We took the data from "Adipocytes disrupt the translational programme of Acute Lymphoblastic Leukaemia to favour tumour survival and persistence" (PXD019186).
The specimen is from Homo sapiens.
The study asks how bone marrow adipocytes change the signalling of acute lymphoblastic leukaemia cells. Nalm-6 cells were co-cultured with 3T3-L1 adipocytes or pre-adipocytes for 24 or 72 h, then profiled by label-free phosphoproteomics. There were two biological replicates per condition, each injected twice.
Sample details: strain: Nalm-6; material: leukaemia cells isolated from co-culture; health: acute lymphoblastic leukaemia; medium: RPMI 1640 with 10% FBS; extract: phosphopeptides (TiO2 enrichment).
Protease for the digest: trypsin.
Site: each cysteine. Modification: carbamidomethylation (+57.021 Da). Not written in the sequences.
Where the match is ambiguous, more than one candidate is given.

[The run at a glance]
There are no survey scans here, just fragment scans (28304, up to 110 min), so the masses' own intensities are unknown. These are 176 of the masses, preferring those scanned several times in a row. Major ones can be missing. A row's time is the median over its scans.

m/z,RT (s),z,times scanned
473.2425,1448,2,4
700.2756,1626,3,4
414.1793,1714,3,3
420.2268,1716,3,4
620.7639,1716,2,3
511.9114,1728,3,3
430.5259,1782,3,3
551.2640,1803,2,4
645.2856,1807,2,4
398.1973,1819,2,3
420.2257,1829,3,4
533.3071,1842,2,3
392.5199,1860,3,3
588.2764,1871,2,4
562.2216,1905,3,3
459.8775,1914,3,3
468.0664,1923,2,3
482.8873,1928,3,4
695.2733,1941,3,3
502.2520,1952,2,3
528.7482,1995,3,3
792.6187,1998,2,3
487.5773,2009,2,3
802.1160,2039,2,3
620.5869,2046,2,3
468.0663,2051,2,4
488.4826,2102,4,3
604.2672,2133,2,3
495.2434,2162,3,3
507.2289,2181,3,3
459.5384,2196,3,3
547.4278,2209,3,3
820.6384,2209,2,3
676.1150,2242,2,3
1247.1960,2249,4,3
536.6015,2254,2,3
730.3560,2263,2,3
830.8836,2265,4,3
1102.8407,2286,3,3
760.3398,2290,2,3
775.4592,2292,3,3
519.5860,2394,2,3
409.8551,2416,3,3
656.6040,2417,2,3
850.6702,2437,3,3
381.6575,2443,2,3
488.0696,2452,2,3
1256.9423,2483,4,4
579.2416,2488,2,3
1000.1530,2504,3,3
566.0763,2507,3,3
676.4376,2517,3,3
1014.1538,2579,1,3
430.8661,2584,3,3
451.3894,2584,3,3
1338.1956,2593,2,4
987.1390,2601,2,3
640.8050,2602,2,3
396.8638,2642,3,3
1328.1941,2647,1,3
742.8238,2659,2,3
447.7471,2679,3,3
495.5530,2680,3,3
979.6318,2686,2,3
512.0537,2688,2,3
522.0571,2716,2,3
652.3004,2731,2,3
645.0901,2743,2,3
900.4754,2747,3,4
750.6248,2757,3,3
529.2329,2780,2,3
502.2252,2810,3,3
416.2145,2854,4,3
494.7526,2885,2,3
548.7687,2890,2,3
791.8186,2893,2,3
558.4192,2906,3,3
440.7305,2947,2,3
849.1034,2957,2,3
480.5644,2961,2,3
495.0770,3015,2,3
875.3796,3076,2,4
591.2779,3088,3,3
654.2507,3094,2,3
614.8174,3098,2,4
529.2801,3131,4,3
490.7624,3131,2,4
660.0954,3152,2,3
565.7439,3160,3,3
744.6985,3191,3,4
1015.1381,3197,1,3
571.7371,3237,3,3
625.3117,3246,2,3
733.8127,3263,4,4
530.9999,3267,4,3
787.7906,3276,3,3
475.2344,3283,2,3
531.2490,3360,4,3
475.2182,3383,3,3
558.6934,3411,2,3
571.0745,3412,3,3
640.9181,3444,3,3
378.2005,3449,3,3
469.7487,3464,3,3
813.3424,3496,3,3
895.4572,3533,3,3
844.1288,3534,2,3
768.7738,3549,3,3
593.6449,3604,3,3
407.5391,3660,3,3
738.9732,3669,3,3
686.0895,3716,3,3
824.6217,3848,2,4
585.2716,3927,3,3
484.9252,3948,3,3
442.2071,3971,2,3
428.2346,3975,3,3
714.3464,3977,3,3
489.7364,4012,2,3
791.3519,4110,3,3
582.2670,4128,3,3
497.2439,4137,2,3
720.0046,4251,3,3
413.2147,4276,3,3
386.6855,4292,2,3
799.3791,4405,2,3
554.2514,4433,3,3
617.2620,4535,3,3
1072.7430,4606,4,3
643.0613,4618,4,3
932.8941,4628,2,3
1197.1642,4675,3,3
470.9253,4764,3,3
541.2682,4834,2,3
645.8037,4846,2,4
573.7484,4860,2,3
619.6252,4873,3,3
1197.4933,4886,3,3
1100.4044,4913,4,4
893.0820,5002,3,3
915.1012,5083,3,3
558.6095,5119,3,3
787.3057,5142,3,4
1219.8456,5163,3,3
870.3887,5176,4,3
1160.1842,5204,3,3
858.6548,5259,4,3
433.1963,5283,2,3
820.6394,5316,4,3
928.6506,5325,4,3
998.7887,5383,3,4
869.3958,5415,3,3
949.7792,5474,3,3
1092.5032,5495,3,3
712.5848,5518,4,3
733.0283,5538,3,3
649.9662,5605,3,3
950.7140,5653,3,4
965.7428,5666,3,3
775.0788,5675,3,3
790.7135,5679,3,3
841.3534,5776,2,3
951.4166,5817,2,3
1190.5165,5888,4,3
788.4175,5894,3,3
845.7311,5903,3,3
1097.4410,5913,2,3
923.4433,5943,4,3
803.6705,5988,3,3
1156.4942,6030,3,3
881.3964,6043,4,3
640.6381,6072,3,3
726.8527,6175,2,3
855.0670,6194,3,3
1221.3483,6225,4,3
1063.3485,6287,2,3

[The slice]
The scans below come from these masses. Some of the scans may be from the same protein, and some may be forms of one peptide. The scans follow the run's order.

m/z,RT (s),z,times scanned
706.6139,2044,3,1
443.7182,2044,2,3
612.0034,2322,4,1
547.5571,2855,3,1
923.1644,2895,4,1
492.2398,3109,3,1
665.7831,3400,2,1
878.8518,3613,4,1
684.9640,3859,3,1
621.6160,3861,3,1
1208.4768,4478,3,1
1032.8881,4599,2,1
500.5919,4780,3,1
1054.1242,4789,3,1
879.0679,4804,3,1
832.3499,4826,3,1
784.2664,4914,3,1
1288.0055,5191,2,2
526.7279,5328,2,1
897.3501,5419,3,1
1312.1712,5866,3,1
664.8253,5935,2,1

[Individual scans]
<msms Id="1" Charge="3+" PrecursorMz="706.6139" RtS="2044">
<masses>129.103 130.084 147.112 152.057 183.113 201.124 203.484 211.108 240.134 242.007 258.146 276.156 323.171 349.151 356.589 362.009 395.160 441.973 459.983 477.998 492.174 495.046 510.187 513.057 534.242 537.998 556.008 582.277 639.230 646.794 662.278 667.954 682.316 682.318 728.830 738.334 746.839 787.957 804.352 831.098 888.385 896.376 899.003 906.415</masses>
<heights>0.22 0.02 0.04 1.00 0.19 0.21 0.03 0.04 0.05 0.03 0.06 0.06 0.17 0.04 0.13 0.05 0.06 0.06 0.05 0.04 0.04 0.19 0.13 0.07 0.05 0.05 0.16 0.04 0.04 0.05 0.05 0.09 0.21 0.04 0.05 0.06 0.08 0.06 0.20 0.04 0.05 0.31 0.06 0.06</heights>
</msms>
Interpreted peaks: 147.112 (y1+) | 276.156 (y2+) | 534.242 (y4+) | 906.415 (y7+) | 582.277 (y9++) | 646.794 (y10++) | 682.316 (y11++) | 746.839 (y12++) | 804.352 (y13++) | 129.103 (y1-H2O+) | 258.146 (y2-H2O+) | 896.376 (y15-H3PO4++) | 211.108 (b2-H2O+) | 201.124 (a2+)
Rank 1: EVS(+79.97)DDEAEEKEDKEEEK (0.99)
Source protein: Heat shock protein HSP 90-alpha (HSP90AA1, P07900)

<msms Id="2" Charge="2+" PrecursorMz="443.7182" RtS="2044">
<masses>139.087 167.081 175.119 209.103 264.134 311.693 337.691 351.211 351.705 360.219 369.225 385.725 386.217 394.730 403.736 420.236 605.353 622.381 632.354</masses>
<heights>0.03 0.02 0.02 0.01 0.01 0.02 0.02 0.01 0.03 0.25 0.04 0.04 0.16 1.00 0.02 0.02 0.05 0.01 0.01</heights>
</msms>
Interpreted peaks: 175.119 (y1+) | 369.225 (y3+) | 622.381 (y5+) | 311.693 (y5++) | 360.219 (y6++) | 605.353 (y5-NH3+) | 351.705 (y6-NH3++) | 167.081 (b2-H3PO4+) | 264.134 (b3-H3PO4+) | 420.236 (b4-H3PO4+) | 394.730 (parent-H3PO4++)
Rank 1: S(+79.97)PPRPPR (0.99)
Source protein: Cyclin-dependent kinase 11A (CDK11A, Q9UQ88) (or a close relative)

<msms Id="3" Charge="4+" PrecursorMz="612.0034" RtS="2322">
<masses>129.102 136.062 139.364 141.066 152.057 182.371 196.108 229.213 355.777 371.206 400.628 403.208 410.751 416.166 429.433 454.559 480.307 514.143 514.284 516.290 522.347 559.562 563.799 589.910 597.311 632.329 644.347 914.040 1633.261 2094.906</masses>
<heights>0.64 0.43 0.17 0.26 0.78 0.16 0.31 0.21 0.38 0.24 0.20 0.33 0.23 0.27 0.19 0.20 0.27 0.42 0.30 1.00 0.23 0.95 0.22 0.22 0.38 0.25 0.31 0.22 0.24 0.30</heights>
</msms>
Interpreted peaks: 403.208 (y3+) | 516.290 (y4+) | 644.347 (y5+) | 371.206 (y6++) | 141.066 (b2-CH4SO+)
Rank 1: GM(+15.99)KDDKEEEEDGTGS(+79.97)PQLNNR (0.50) / GM(+15.99)KDDKEEEEDGT(+79.97)GSPQLNNR (0.10)
Too few site-determining ions to place the modification firmly.
Source protein: Beta-arrestin-1 (ARRB1, P49407), if the peptide is right

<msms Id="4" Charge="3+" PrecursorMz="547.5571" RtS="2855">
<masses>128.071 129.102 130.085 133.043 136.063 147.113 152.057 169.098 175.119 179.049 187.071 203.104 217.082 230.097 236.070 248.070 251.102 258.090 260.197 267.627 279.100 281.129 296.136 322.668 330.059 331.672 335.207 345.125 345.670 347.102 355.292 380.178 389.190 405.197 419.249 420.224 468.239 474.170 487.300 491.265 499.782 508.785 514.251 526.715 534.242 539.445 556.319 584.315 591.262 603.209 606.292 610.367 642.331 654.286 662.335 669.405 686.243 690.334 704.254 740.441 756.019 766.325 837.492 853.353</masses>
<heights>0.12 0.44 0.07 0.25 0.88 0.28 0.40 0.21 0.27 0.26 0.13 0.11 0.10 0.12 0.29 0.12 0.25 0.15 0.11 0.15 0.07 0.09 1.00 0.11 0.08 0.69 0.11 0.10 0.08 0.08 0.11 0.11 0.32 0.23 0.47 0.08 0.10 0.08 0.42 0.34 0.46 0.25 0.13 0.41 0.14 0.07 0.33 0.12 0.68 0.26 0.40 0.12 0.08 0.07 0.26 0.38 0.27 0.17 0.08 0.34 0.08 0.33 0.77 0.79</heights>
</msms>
Interpreted peaks: 147.113 (y1+) | 260.197 (y2+) | 420.224 (y3+) | 491.265 (y4+) | 606.292 (y5+) | 766.325 (y6+) | 853.353 (y7+) | 345.125 (b5++) | 129.102 (y1-H2O+) | 130.085 (y1-NH3+) | 405.197 (b3-H3PO4+) | 203.104 (b3-H3PO4++) | 534.242 (b4-H3PO4+) | 267.627 (b4-H3PO4++) | 591.262 (b5-H3PO4+) | 296.136 (b5-H3PO4++) | 690.334 (b6-H3PO4+) | 345.670 (b6-H3PO4++) | 389.190 (b7-H3PO4++) | 526.715 (b9-H3PO4++) | 347.102 (CDA internal) | 133.043 (imm C(cam))
Rank 1: (+42.01)-S(+79.97)RHEGVSCDACLK (0.99)
Source protein: E3 ubiquitin-protein ligase KCMF1 (KCMF1, Q9P0J7)

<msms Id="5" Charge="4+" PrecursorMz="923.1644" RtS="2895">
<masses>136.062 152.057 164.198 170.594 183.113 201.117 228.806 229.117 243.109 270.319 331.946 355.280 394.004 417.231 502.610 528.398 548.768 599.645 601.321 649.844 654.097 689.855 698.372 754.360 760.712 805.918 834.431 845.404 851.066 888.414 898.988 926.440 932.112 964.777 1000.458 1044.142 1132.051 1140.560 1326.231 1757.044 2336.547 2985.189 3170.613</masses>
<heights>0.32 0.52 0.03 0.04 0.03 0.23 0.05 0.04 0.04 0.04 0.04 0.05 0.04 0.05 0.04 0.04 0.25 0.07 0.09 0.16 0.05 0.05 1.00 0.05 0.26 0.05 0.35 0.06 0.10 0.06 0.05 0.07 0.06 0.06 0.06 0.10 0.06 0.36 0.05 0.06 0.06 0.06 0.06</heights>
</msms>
Interpreted peaks: 417.231 (y7++) | 601.321 (y11++) | 649.844 (y12++) | 698.372 (y13++) | 805.918 (y15++) | 834.431 (y16++) | 1140.560 (y21++) | 760.712 (y21+++) | 229.117 (b2+) | 689.855 (y13-NH3++) | 1132.051 (y21-NH3++) | 243.109 (NQ internal)
Rank 1: EVAENQQNQS(+79.97)SDPEEEKGSQPPPAAESQSSLRR (0.50) / EVAENQQNQSS(+79.97)DPEEEKGSQPPPAAESQSSLRR (0.35)
Too few site-determining ions to place the modification firmly.
Source protein: Band 4.1-like protein 2 (EPB41L2, O43491)

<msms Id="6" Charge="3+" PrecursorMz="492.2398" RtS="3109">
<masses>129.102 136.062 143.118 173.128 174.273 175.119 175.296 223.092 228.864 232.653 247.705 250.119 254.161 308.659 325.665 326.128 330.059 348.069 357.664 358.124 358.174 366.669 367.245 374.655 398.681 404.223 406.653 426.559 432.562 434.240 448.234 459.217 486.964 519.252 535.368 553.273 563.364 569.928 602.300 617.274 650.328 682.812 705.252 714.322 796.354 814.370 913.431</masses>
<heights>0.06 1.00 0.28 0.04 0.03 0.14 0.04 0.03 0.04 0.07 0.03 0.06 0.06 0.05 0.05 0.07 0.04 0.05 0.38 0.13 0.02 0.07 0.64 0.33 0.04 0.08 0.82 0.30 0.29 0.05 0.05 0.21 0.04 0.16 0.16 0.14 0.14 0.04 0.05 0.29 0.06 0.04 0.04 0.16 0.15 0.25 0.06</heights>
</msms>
Interpreted peaks: 175.119 (y1+) | 404.223 (y3+) | 519.252 (y4+) | 308.659 (y5++) | 254.161 (b2+) | 367.245 (b3+) | 232.653 (b4++) | 563.364 (b5+) | 814.370 (y7-H3PO4+) | 913.431 (y8-H3PO4+) | 535.368 (a5+) | 705.252 (PVES(+79.97)PD internal)
Rank 1: RPLPVES(+79.97)PDTQR (0.99)
Source protein: Krueppel-like factor 3 (KLF3, P57682)

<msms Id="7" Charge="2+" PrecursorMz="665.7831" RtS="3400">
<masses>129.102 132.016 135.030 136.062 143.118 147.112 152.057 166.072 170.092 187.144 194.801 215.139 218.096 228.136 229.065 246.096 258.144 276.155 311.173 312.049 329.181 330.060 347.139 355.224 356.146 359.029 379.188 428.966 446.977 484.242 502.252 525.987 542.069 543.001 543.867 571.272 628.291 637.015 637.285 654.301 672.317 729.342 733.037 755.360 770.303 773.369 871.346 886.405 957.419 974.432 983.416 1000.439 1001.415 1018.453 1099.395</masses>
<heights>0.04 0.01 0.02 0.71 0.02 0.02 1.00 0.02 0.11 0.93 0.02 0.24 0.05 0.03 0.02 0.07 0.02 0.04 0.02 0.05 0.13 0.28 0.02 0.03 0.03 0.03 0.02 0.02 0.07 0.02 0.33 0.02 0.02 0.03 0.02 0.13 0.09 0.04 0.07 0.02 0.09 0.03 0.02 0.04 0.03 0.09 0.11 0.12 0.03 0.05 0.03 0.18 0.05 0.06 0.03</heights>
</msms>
Interpreted peaks: 147.112 (y1+) | 276.155 (y2+) | 502.252 (y4+) | 770.303 (y6+) | 871.346 (y7+) | 215.139 (b2+) | 329.181 (b3+) | 129.102 (y1-H2O+) | 258.144 (y2-H2O+) | 484.242 (y4-H2O+) | 571.272 (y5-H3PO4+) | 672.317 (y6-H3PO4+) | 773.369 (y7-H3PO4+) | 1018.453 (y9-H3PO4+) | 1099.395 (y9-NH3+) | 311.173 (b3-H2O+) | 187.144 (a2+) | 347.139 (NMT internal) | 356.146 (PEE internal)
Rank 1: TLNMTTS(+79.97)PEEK (0.98)
Source protein: GMP synthase [glutamine-hydrolyzing] (GMPS, P49915)

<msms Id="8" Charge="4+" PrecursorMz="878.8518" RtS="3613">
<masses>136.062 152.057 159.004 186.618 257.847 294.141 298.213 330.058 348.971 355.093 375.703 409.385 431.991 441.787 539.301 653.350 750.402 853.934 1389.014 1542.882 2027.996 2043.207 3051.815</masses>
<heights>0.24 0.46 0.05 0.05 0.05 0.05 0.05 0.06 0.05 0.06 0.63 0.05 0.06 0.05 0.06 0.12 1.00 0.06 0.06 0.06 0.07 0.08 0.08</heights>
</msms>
Interpreted peaks: 539.301 (y5+) | 653.350 (y6+) | 750.402 (y7+) | 375.703 (y7++)
Rank 1: SNT(+79.97)PMGDKDDDDDDDADEKMQSSGIPNGGHIR (0.25) / S(+79.97)NTPMGDKDDDDDDDADEKMQSSGIPNGGHIR (0.15) / SNTPMGDKDDDDDDDADEKMQS(+79.97)SGIPNGGHIR (0.10) / SNTPMGDKDDDDDDDADEKMQSS(+79.97)GIPNGGHIR (0.10)
Too few site-determining ions to place the modification firmly.
Source protein: E3 ubiquitin-protein ligase UBR4 (UBR4, Q5T4S7), if the peptide is right

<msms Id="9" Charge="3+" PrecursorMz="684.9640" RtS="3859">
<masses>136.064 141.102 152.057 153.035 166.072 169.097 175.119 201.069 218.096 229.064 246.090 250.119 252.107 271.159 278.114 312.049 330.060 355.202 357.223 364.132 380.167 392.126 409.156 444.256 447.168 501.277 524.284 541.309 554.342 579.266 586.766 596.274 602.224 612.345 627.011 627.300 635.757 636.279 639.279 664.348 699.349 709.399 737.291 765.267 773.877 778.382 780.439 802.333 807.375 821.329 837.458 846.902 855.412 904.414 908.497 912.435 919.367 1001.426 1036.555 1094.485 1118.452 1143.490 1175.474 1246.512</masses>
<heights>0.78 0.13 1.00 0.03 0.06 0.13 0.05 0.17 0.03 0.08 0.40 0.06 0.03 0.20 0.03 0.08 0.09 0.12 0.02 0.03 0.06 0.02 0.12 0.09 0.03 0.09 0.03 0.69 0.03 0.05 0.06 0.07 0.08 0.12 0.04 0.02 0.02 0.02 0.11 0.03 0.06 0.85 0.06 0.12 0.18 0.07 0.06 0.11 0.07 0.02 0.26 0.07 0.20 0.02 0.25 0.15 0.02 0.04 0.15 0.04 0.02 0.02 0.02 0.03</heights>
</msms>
Interpreted peaks: 175.119 (y1+) | 639.279 (y5+) | 807.375 (y7+) | 904.414 (y16++) | 246.090 (b2+) | 409.156 (b3+) | 919.367 (b7+) | 1118.452 (b9+) | 1175.474 (b10+) | 1246.512 (b11+) | 357.223 (y3-H3PO4+) | 444.256 (y4-H3PO4+) | 541.309 (y5-H3PO4+) | 271.159 (y5-H3PO4++) | 612.345 (y6-H3PO4+) | 709.399 (y7-H3PO4+) | 355.202 (y7-H3PO4++) | 780.439 (y8-H3PO4+) | 837.458 (y9-H3PO4+) | 908.497 (y10-H3PO4+) | 1036.555 (y11-H3PO4+) | 627.300 (y12-H2O++) | 773.877 (y15-H3PO4++) | 855.412 (y16-H3PO4++) | 912.435 (y17-H3PO4++) | 229.064 (b2-NH3+) | 392.126 (b3-NH3+) | 765.267 (b6-NH3+) | 218.096 (a2+) | 141.102 (AP-CO internal) | 169.097 (AP internal) | 250.119 (NY-CO internal) | 252.107 (NH internal) | 278.114 (NY internal) | 380.167 (QNH internal)
Rank 1: MNYMQNHQAGAPAPSLS(+79.97)R (0.55) / MNYMQNHQAGAPAPS(+79.97)LSR (0.40)
Too few site-determining ions to place the modification firmly.
Source protein: Chromodomain-helicase-DNA-binding protein 8 (CHD8, Q9HCK8)

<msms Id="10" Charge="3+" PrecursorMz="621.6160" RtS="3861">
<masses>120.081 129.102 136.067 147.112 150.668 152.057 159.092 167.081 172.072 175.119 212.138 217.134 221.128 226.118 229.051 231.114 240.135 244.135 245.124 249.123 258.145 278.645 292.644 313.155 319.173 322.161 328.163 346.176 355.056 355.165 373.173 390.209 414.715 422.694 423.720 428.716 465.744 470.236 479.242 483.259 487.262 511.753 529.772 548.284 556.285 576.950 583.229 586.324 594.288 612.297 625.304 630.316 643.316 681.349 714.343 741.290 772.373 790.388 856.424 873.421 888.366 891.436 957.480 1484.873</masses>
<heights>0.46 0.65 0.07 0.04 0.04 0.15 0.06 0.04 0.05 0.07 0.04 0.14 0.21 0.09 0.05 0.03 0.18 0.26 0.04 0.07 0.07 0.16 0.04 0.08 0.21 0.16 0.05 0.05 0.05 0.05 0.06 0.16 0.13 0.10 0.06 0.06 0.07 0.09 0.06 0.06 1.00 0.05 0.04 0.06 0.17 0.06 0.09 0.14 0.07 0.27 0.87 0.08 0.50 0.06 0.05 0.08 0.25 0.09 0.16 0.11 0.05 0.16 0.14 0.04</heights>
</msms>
Interpreted peaks: 175.119 (y1+) | 319.173 (y3+) | 390.209 (y4+) | 487.262 (y5+) | 244.135 (y5++) | 741.290 (y7+) | 888.366 (y8+) | 258.145 (b2+) | 373.173 (b3+) | 630.316 (b5+) | 470.236 (y5-NH3+) | 556.285 (y6-H3PO4+) | 278.645 (y6-H3PO4++) | 643.316 (y7-H3PO4+) | 322.161 (y7-H3PO4++) | 790.388 (y8-H3PO4+) | 891.436 (y9-H3PO4+) | 240.135 (b2-H2O+) | 355.165 (b3-H2O+) | 483.259 (b4-H2O+) | 612.297 (b5-H2O+) | 856.424 (b7-H2O+) | 428.716 (b7-H2O++) | 957.480 (b8-H2O+) | 479.242 (b8-H2O++) | 221.128 (FT-CO internal) | 231.114 (FT-H2O internal) | 249.123 (FT internal) | 328.163 (PFT-H2O internal) | 346.176 (PFT internal) | 120.081 (imm F)
Rank 1: EKDKEPFTFSS(+79.97)PASGR (0.99)
Source protein: Transcription initiation factor TFIID subunit 2 (TAF2, Q6P1X5)

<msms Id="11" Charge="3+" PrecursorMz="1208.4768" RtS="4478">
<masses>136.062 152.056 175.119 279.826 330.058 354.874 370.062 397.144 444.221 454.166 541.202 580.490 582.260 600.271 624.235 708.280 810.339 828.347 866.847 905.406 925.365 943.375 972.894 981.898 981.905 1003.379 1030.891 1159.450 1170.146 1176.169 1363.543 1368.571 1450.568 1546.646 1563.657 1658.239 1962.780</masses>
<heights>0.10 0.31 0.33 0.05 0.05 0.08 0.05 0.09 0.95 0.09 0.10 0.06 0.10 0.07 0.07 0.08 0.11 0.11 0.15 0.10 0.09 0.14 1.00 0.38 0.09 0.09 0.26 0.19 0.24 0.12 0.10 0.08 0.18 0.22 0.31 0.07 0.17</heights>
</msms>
Interpreted peaks: 175.119 (y1+) | 444.221 (y4+) | 1003.379 (y9+) | 1030.891 (y19++) | 397.144 (b4+) | 454.166 (b5+) | 541.202 (b6+) | 828.347 (b9+) | 943.375 (b10+) | 1159.450 (b12+) | 1363.543 (b14+) | 1450.568 (b15+) | 1563.657 (b16+) | 600.271 (y6-H3PO4+) | 905.406 (y9-H3PO4+) | 1962.780 (y19-H3PO4+) | 981.898 (y19-H3PO4++) | 624.235 (b7-H2O+) | 810.339 (b9-H2O+) | 925.365 (b10-H2O+)
Rank 1: DSGHGSTSVDSEGFSIPDTGSHCSSEYAASS(+79.97)PGDR (0.80) / DSGHGSTSVDSEGFSIPDTGSHCSSEYAAS(+79.97)SPGDR (0.10)
Too few site-determining ions to place the modification firmly.
Source protein: Mismatch repair endonuclease PMS2 (PMS2, P54278)

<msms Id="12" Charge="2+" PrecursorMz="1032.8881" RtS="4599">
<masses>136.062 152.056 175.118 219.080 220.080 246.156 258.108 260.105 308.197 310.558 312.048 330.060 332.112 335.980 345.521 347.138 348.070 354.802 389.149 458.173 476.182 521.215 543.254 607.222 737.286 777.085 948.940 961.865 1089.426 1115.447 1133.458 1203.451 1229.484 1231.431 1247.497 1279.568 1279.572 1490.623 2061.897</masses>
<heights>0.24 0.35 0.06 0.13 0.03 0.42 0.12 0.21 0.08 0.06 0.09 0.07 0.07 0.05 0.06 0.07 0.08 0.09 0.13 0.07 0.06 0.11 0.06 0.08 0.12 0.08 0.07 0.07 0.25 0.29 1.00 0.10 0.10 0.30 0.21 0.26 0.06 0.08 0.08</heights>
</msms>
Interpreted peaks: 175.118 (y1+) | 246.156 (y2+) | 521.215 (y4+) | 737.286 (y6+) | 1231.431 (y10+) | 219.080 (b2+) | 607.222 (b5+) | 1133.458 (y10-H3PO4+) | 1247.497 (y11-H3PO4+) | 332.112 (b3-H2O+) | 258.108 (QE internal) | 260.105 (MQ internal) | 347.138 (SMQ internal) | 389.149 (MQE internal) | 476.182 (SMQE internal)
Rank 1: MSMQELNPETS(+79.97)TDCDAR (0.70) / MSMQELNPET(+79.97)STDCDAR (0.25)
Too few site-determining ions to place the modification firmly.
Source protein: RecQ-like DNA helicase BLM (BLM, P54132)

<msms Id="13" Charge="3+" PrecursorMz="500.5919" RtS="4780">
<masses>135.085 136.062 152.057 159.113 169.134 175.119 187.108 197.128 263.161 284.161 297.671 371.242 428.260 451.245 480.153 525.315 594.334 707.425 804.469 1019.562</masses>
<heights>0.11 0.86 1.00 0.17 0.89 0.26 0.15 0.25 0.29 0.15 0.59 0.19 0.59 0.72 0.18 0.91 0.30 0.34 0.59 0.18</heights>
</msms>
Interpreted peaks: 175.119 (y1+) | 371.242 (y3+) | 428.260 (y4+) | 525.315 (y5+) | 263.161 (y5++) | 197.128 (b2+) | 284.161 (b3+) | 594.334 (y6-H3PO4+) | 297.671 (y6-H3PO4++) | 707.425 (y7-H3PO4+) | 804.469 (y8-H3PO4+) | 1019.562 (y11-H3PO4+) | 169.134 (a2+) | 159.113 (VS-CO internal) | 187.108 (VS internal)
Rank 1: PVSVAGSPLS(+79.97)PGPVR (0.99)
Source protein: Insulin receptor substrate 2 (IRS2, Q9Y4H2)

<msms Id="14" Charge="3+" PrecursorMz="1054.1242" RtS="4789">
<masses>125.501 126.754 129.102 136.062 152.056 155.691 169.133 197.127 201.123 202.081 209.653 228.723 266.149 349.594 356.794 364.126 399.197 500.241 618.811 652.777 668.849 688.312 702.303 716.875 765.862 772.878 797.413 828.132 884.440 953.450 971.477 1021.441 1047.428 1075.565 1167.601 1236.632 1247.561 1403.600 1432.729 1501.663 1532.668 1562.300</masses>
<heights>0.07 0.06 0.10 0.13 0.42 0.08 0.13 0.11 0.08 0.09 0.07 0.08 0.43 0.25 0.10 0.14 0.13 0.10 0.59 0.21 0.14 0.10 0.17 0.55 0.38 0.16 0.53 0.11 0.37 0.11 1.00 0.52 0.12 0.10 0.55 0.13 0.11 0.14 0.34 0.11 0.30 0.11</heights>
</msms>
Interpreted peaks: 399.197 (y3+) | 500.241 (y4+) | 797.413 (y7+) | 884.440 (y8+) | 971.477 (y9+) | 1167.601 (y11+) | 765.862 (y14++) | 201.123 (b2+) | 129.102 (y1-H2O+) | 618.811 (y12-H3PO4++) | 1432.729 (y14-H3PO4+) | 716.875 (y14-H3PO4++) | 1021.441 (b10-H3PO4+) | 652.777 (b13-H3PO4++) | 1532.668 (b15-H3PO4+) | 169.133 (PV-CO internal) | 197.127 (PV internal) | 364.126 (PVS(+79.97) internal)
Rank 1: SLGYHGSSYS(+79.97)PEGVEPVS(+79.97)PVSSPSLTHDK (0.50) / SLGYHGS(+79.97)SYSPEGVEPVS(+79.97)PVSSPSLTHDK (0.15) / SLGYHGSS(+79.97)YSPEGVEPVS(+79.97)PVSSPSLTHDK (0.10) / S(+79.97)LGYHGSSYSPEGVEPVS(+79.97)PVSSPSLTHDK (0.10)
Too few site-determining ions to place the modification firmly.
Source protein: Nuclear receptor corepressor 2 (NCOR2, Q9Y618)

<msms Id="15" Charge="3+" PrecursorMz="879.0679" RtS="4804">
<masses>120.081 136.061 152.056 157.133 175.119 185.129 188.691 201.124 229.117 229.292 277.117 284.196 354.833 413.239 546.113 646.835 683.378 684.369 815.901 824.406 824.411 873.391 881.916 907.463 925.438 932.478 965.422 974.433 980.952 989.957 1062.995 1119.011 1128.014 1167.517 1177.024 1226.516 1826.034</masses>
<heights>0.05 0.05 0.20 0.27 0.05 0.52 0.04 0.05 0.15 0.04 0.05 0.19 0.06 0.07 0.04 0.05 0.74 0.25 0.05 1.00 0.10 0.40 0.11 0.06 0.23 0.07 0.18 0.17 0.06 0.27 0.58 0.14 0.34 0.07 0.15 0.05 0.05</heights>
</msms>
Interpreted peaks: none
Rank 1: no confident match

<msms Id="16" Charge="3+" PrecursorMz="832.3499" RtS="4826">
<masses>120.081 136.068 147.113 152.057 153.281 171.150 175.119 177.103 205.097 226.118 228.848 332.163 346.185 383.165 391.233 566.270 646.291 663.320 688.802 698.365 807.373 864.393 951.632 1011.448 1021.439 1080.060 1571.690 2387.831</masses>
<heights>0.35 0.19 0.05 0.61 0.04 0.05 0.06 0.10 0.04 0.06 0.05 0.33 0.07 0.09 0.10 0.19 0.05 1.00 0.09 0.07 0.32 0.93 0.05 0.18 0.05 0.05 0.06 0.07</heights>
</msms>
Interpreted peaks: 175.119 (y1+) | 346.185 (y4+) | 566.270 (y6+) | 663.320 (y7+) | 332.163 (y7++) | 807.373 (y9+) | 864.393 (y10+) | 205.097 (b2+) | 646.291 (y7-NH3+) | 688.802 (y16-NH3++) | 177.103 (a2+) | 383.165 (PGGGN internal) | 120.081 (imm F)
Rank 1: GFGDGYNGYGGGPGGGNFGGSPGYGGGR (0.90)
Source protein: Heterogeneous nuclear ribonucleoproteins A2/B1 (HNRNPA2B1, P22626)

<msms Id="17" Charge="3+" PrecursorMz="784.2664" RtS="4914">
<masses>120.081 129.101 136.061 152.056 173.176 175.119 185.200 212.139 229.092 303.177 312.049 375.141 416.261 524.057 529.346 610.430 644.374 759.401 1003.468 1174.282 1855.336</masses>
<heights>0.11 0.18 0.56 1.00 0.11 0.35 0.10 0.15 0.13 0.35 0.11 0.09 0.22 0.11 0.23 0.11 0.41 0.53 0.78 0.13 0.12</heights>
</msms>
Interpreted peaks: 175.119 (y1+) | 303.177 (y2+) | 416.261 (y3+) | 529.346 (y4+) | 644.374 (y5+) | 759.401 (y6+) | 1003.468 (y8+) | 212.139 (b2-H3PO4+)
Rank 1: KT(+79.97)S(+79.97)SDDES(+79.97)EEDEDDLLQR (0.25) / KT(+79.97)S(+79.97)S(+79.97)DDESEEDEDDLLQR (0.25) / KT(+79.97)SS(+79.97)DDES(+79.97)EEDEDDLLQR (0.20) / KTS(+79.97)S(+79.97)DDES(+79.97)EEDEDDLLQR (0.15)
Too few site-determining ions to place the modification firmly.
Source protein: U3 small nucleolar RNA-associated protein 18 homolog (UTP18, Q9Y5J1)

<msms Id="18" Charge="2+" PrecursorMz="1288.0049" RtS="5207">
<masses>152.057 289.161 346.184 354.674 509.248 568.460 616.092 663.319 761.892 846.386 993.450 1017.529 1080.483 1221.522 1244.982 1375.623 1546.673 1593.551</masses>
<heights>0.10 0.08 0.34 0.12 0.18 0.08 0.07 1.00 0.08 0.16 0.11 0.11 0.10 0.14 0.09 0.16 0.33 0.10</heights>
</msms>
Interpreted peaks: 289.161 (y3+) | 346.184 (y4+) | 509.248 (y5+) | 663.319 (y7+) | 846.386 (y10-H3PO4+) | 993.450 (y11-H3PO4+) | 1221.522 (y14-H3PO4+) | 1375.623 (y16-H3PO4+) | 1546.673 (y19-H3PO4+)
Rank 1: GFGDGYNGYGGGPGGGNFGGS(+79.97)PGYGGGR (0.90)
Source protein: Heterogeneous nuclear ribonucleoproteins A2/B1 (HNRNPA2B1, P22626)

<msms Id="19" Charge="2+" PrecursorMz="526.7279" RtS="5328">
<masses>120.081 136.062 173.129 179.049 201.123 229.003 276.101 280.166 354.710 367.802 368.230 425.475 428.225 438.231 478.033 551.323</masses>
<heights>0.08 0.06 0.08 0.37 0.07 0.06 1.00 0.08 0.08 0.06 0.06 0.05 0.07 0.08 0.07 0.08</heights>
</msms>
Interpreted peaks: 179.049 (y1+) | 276.101 (y2+) | 201.123 (b2+) | 438.231 (b5-H3PO4+) | 551.323 (b6-H3PO4+) | 173.129 (a2+)
Rank 1: SLAS(+79.97)PLQPC (0.98)
Source protein: Transcriptional activator Myb (MYB, P10242)

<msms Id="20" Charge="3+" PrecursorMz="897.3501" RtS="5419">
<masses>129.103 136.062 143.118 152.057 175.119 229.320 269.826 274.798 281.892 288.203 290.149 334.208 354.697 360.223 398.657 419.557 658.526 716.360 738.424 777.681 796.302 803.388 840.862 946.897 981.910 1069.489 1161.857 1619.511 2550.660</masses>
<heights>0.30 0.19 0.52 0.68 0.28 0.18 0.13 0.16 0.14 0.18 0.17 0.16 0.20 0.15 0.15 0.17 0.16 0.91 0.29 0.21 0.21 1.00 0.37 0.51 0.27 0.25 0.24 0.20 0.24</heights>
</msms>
Interpreted peaks: 175.119 (y1+) | 290.149 (y2+) | 716.360 (y6+) | 803.388 (y7+) | 1069.489 (y9+) | 840.862 (y14++) | 946.897 (y16++) | 143.118 (a2+)
Rank 1: GLNGCES(+79.97)PDADDYFEHSPLSEDR (0.90)
Source protein: Isoform MEFA of Myocyte-specific enhancer factor 2A (MEF2A, Q02078-2)

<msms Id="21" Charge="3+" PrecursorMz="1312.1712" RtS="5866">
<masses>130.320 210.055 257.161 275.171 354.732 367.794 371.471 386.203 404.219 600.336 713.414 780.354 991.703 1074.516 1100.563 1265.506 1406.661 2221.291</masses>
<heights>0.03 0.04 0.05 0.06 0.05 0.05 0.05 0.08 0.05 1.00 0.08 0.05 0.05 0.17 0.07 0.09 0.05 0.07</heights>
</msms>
Interpreted peaks: 275.171 (y2+) | 404.219 (y3+) | 600.336 (y5+) | 713.414 (y6+) | 1265.506 (b11+) | 257.161 (y2-H2O+) | 386.203 (y3-H2O+)
Rank 1: NGFPHPEPDCNPS(+79.97)EAAS(+79.97)EESNS(+79.97)EIEQEIPVEQK (0.15) / NGFPHPEPDCNPS(+79.97)EAASEES(+79.97)NS(+79.97)EIEQEIPVEQK (0.15) / NGFPHPEPDCNPS(+79.97)EAAS(+79.97)EES(+79.97)NSEIEQEIPVEQK (0.15) / NGFPHPEPDCNPSEAAS(+79.97)EES(+79.97)NS(+79.97)EIEQEIPVEQK (0.15)
Too few site-determining ions to place the modification firmly.
Source protein: Nucleolar RNA helicase 2 (DDX21, Q9NR30), if the peptide is right

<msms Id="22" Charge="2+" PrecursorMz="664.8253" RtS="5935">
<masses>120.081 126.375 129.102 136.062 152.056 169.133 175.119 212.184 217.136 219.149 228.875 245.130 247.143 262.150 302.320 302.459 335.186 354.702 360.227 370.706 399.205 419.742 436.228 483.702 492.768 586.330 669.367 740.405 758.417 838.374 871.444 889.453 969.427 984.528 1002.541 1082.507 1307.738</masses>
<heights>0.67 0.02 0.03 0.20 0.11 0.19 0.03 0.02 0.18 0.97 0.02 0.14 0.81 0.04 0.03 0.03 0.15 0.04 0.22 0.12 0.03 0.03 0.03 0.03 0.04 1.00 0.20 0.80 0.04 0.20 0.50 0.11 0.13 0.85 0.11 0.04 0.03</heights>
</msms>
Interpreted peaks: 175.119 (y1+) | 262.150 (y2+) | 586.330 (y5+) | 838.374 (y7+) | 969.427 (y8+) | 1082.507 (y9+) | 247.143 (b2+) | 360.227 (b3+) | 669.367 (y6-H3PO4+) | 335.186 (y6-H3PO4++) | 740.405 (y7-H3PO4+) | 370.706 (y7-H3PO4++) | 871.444 (y8-H3PO4+) | 436.228 (y8-H3PO4++) | 984.528 (y9-H3PO4+) | 492.768 (y9-H3PO4++) | 219.149 (a2+) | 217.136 (LM-CO internal) | 245.130 (LM internal) | 120.081 (imm F)
Rank 1: FVLMAT(+79.97)PNLSR (0.99)
Source protein: Arf-GAP with GTPase, ANK repeat and PH domain-containing protein 1 (AGAP1, Q9UPQ3)

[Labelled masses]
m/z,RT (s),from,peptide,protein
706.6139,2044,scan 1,EVS(+79.97)DDEAEEKEDKEEEK,HSP90AA1
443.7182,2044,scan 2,S(+79.97)PPRPPR,CDK11A (or a close relative)
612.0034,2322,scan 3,GM(+15.99)KDDKEEEEDGTGS(+79.97)PQLNNR (only a guess),"ARRB1, if the peptide is right"
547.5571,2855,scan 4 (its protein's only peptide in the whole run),(+42.01)-S(+79.97)RHEGVSCDACLK,KCMF1 (rests on one peptide)
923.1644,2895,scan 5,EVAENQQNQS(+79.97)SDPEEEKGSQPPPAAESQSSLRR (site uncertain),EPB41L2
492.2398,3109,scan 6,RPLPVES(+79.97)PDTQR,KLF3
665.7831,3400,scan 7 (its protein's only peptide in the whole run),TLNMTTS(+79.97)PEEK,GMPS (rests on one peptide)
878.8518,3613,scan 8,SNT(+79.97)PMGDKDDDDDDDADEKMQSSGIPNGGHIR (only a guess),"UBR4, if the peptide is right"
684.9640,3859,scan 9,MNYMQNHQAGAPAPSLS(+79.97)R (site uncertain),CHD8
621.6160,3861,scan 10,EKDKEPFTFSS(+79.97)PASGR,TAF2
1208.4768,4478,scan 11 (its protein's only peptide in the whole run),DSGHGSTSVDSEGFSIPDTGSHCSSEYAASS(+79.97)PGDR (site uncertain),PMS2 (rests on one peptide)
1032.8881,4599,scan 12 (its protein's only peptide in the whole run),MSMQELNPETS(+79.97)TDCDAR (site uncertain),BLM (rests on one peptide)
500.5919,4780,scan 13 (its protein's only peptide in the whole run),PVSVAGSPLS(+79.97)PGPVR,IRS2 (rests on one peptide)
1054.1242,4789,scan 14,SLGYHGSSYS(+79.97)PEGVEPVS(+79.97)PVSSPSLTHDK (site uncertain),NCOR2
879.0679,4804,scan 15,not assigned,-
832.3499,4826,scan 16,GFGDGYNGYGGGPGGGNFGGSPGYGGGR,HNRNPA2B1
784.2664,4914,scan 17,KT(+79.97)S(+79.97)SDDES(+79.97)EEDEDDLLQR (site uncertain),UTP18
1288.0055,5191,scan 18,GFGDGYNGYGGGPGGGNFGGS(+79.97)PGYGGGR,HNRNPA2B1
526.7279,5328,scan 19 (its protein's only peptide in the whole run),SLAS(+79.97)PLQPC,MYB (rests on one peptide)
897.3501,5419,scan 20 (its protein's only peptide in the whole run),GLNGCES(+79.97)PDADDYFEHSPLSEDR,MEF2A (rests on one peptide)
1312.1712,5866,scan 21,NGFPHPEPDCNPS(+79.97)EAAS(+79.97)EESNS(+79.97)EIEQEIPVEQK (only a guess),"DDX21, if the peptide is right"
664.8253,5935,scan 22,FVLMAT(+79.97)PNLSR,AGAP1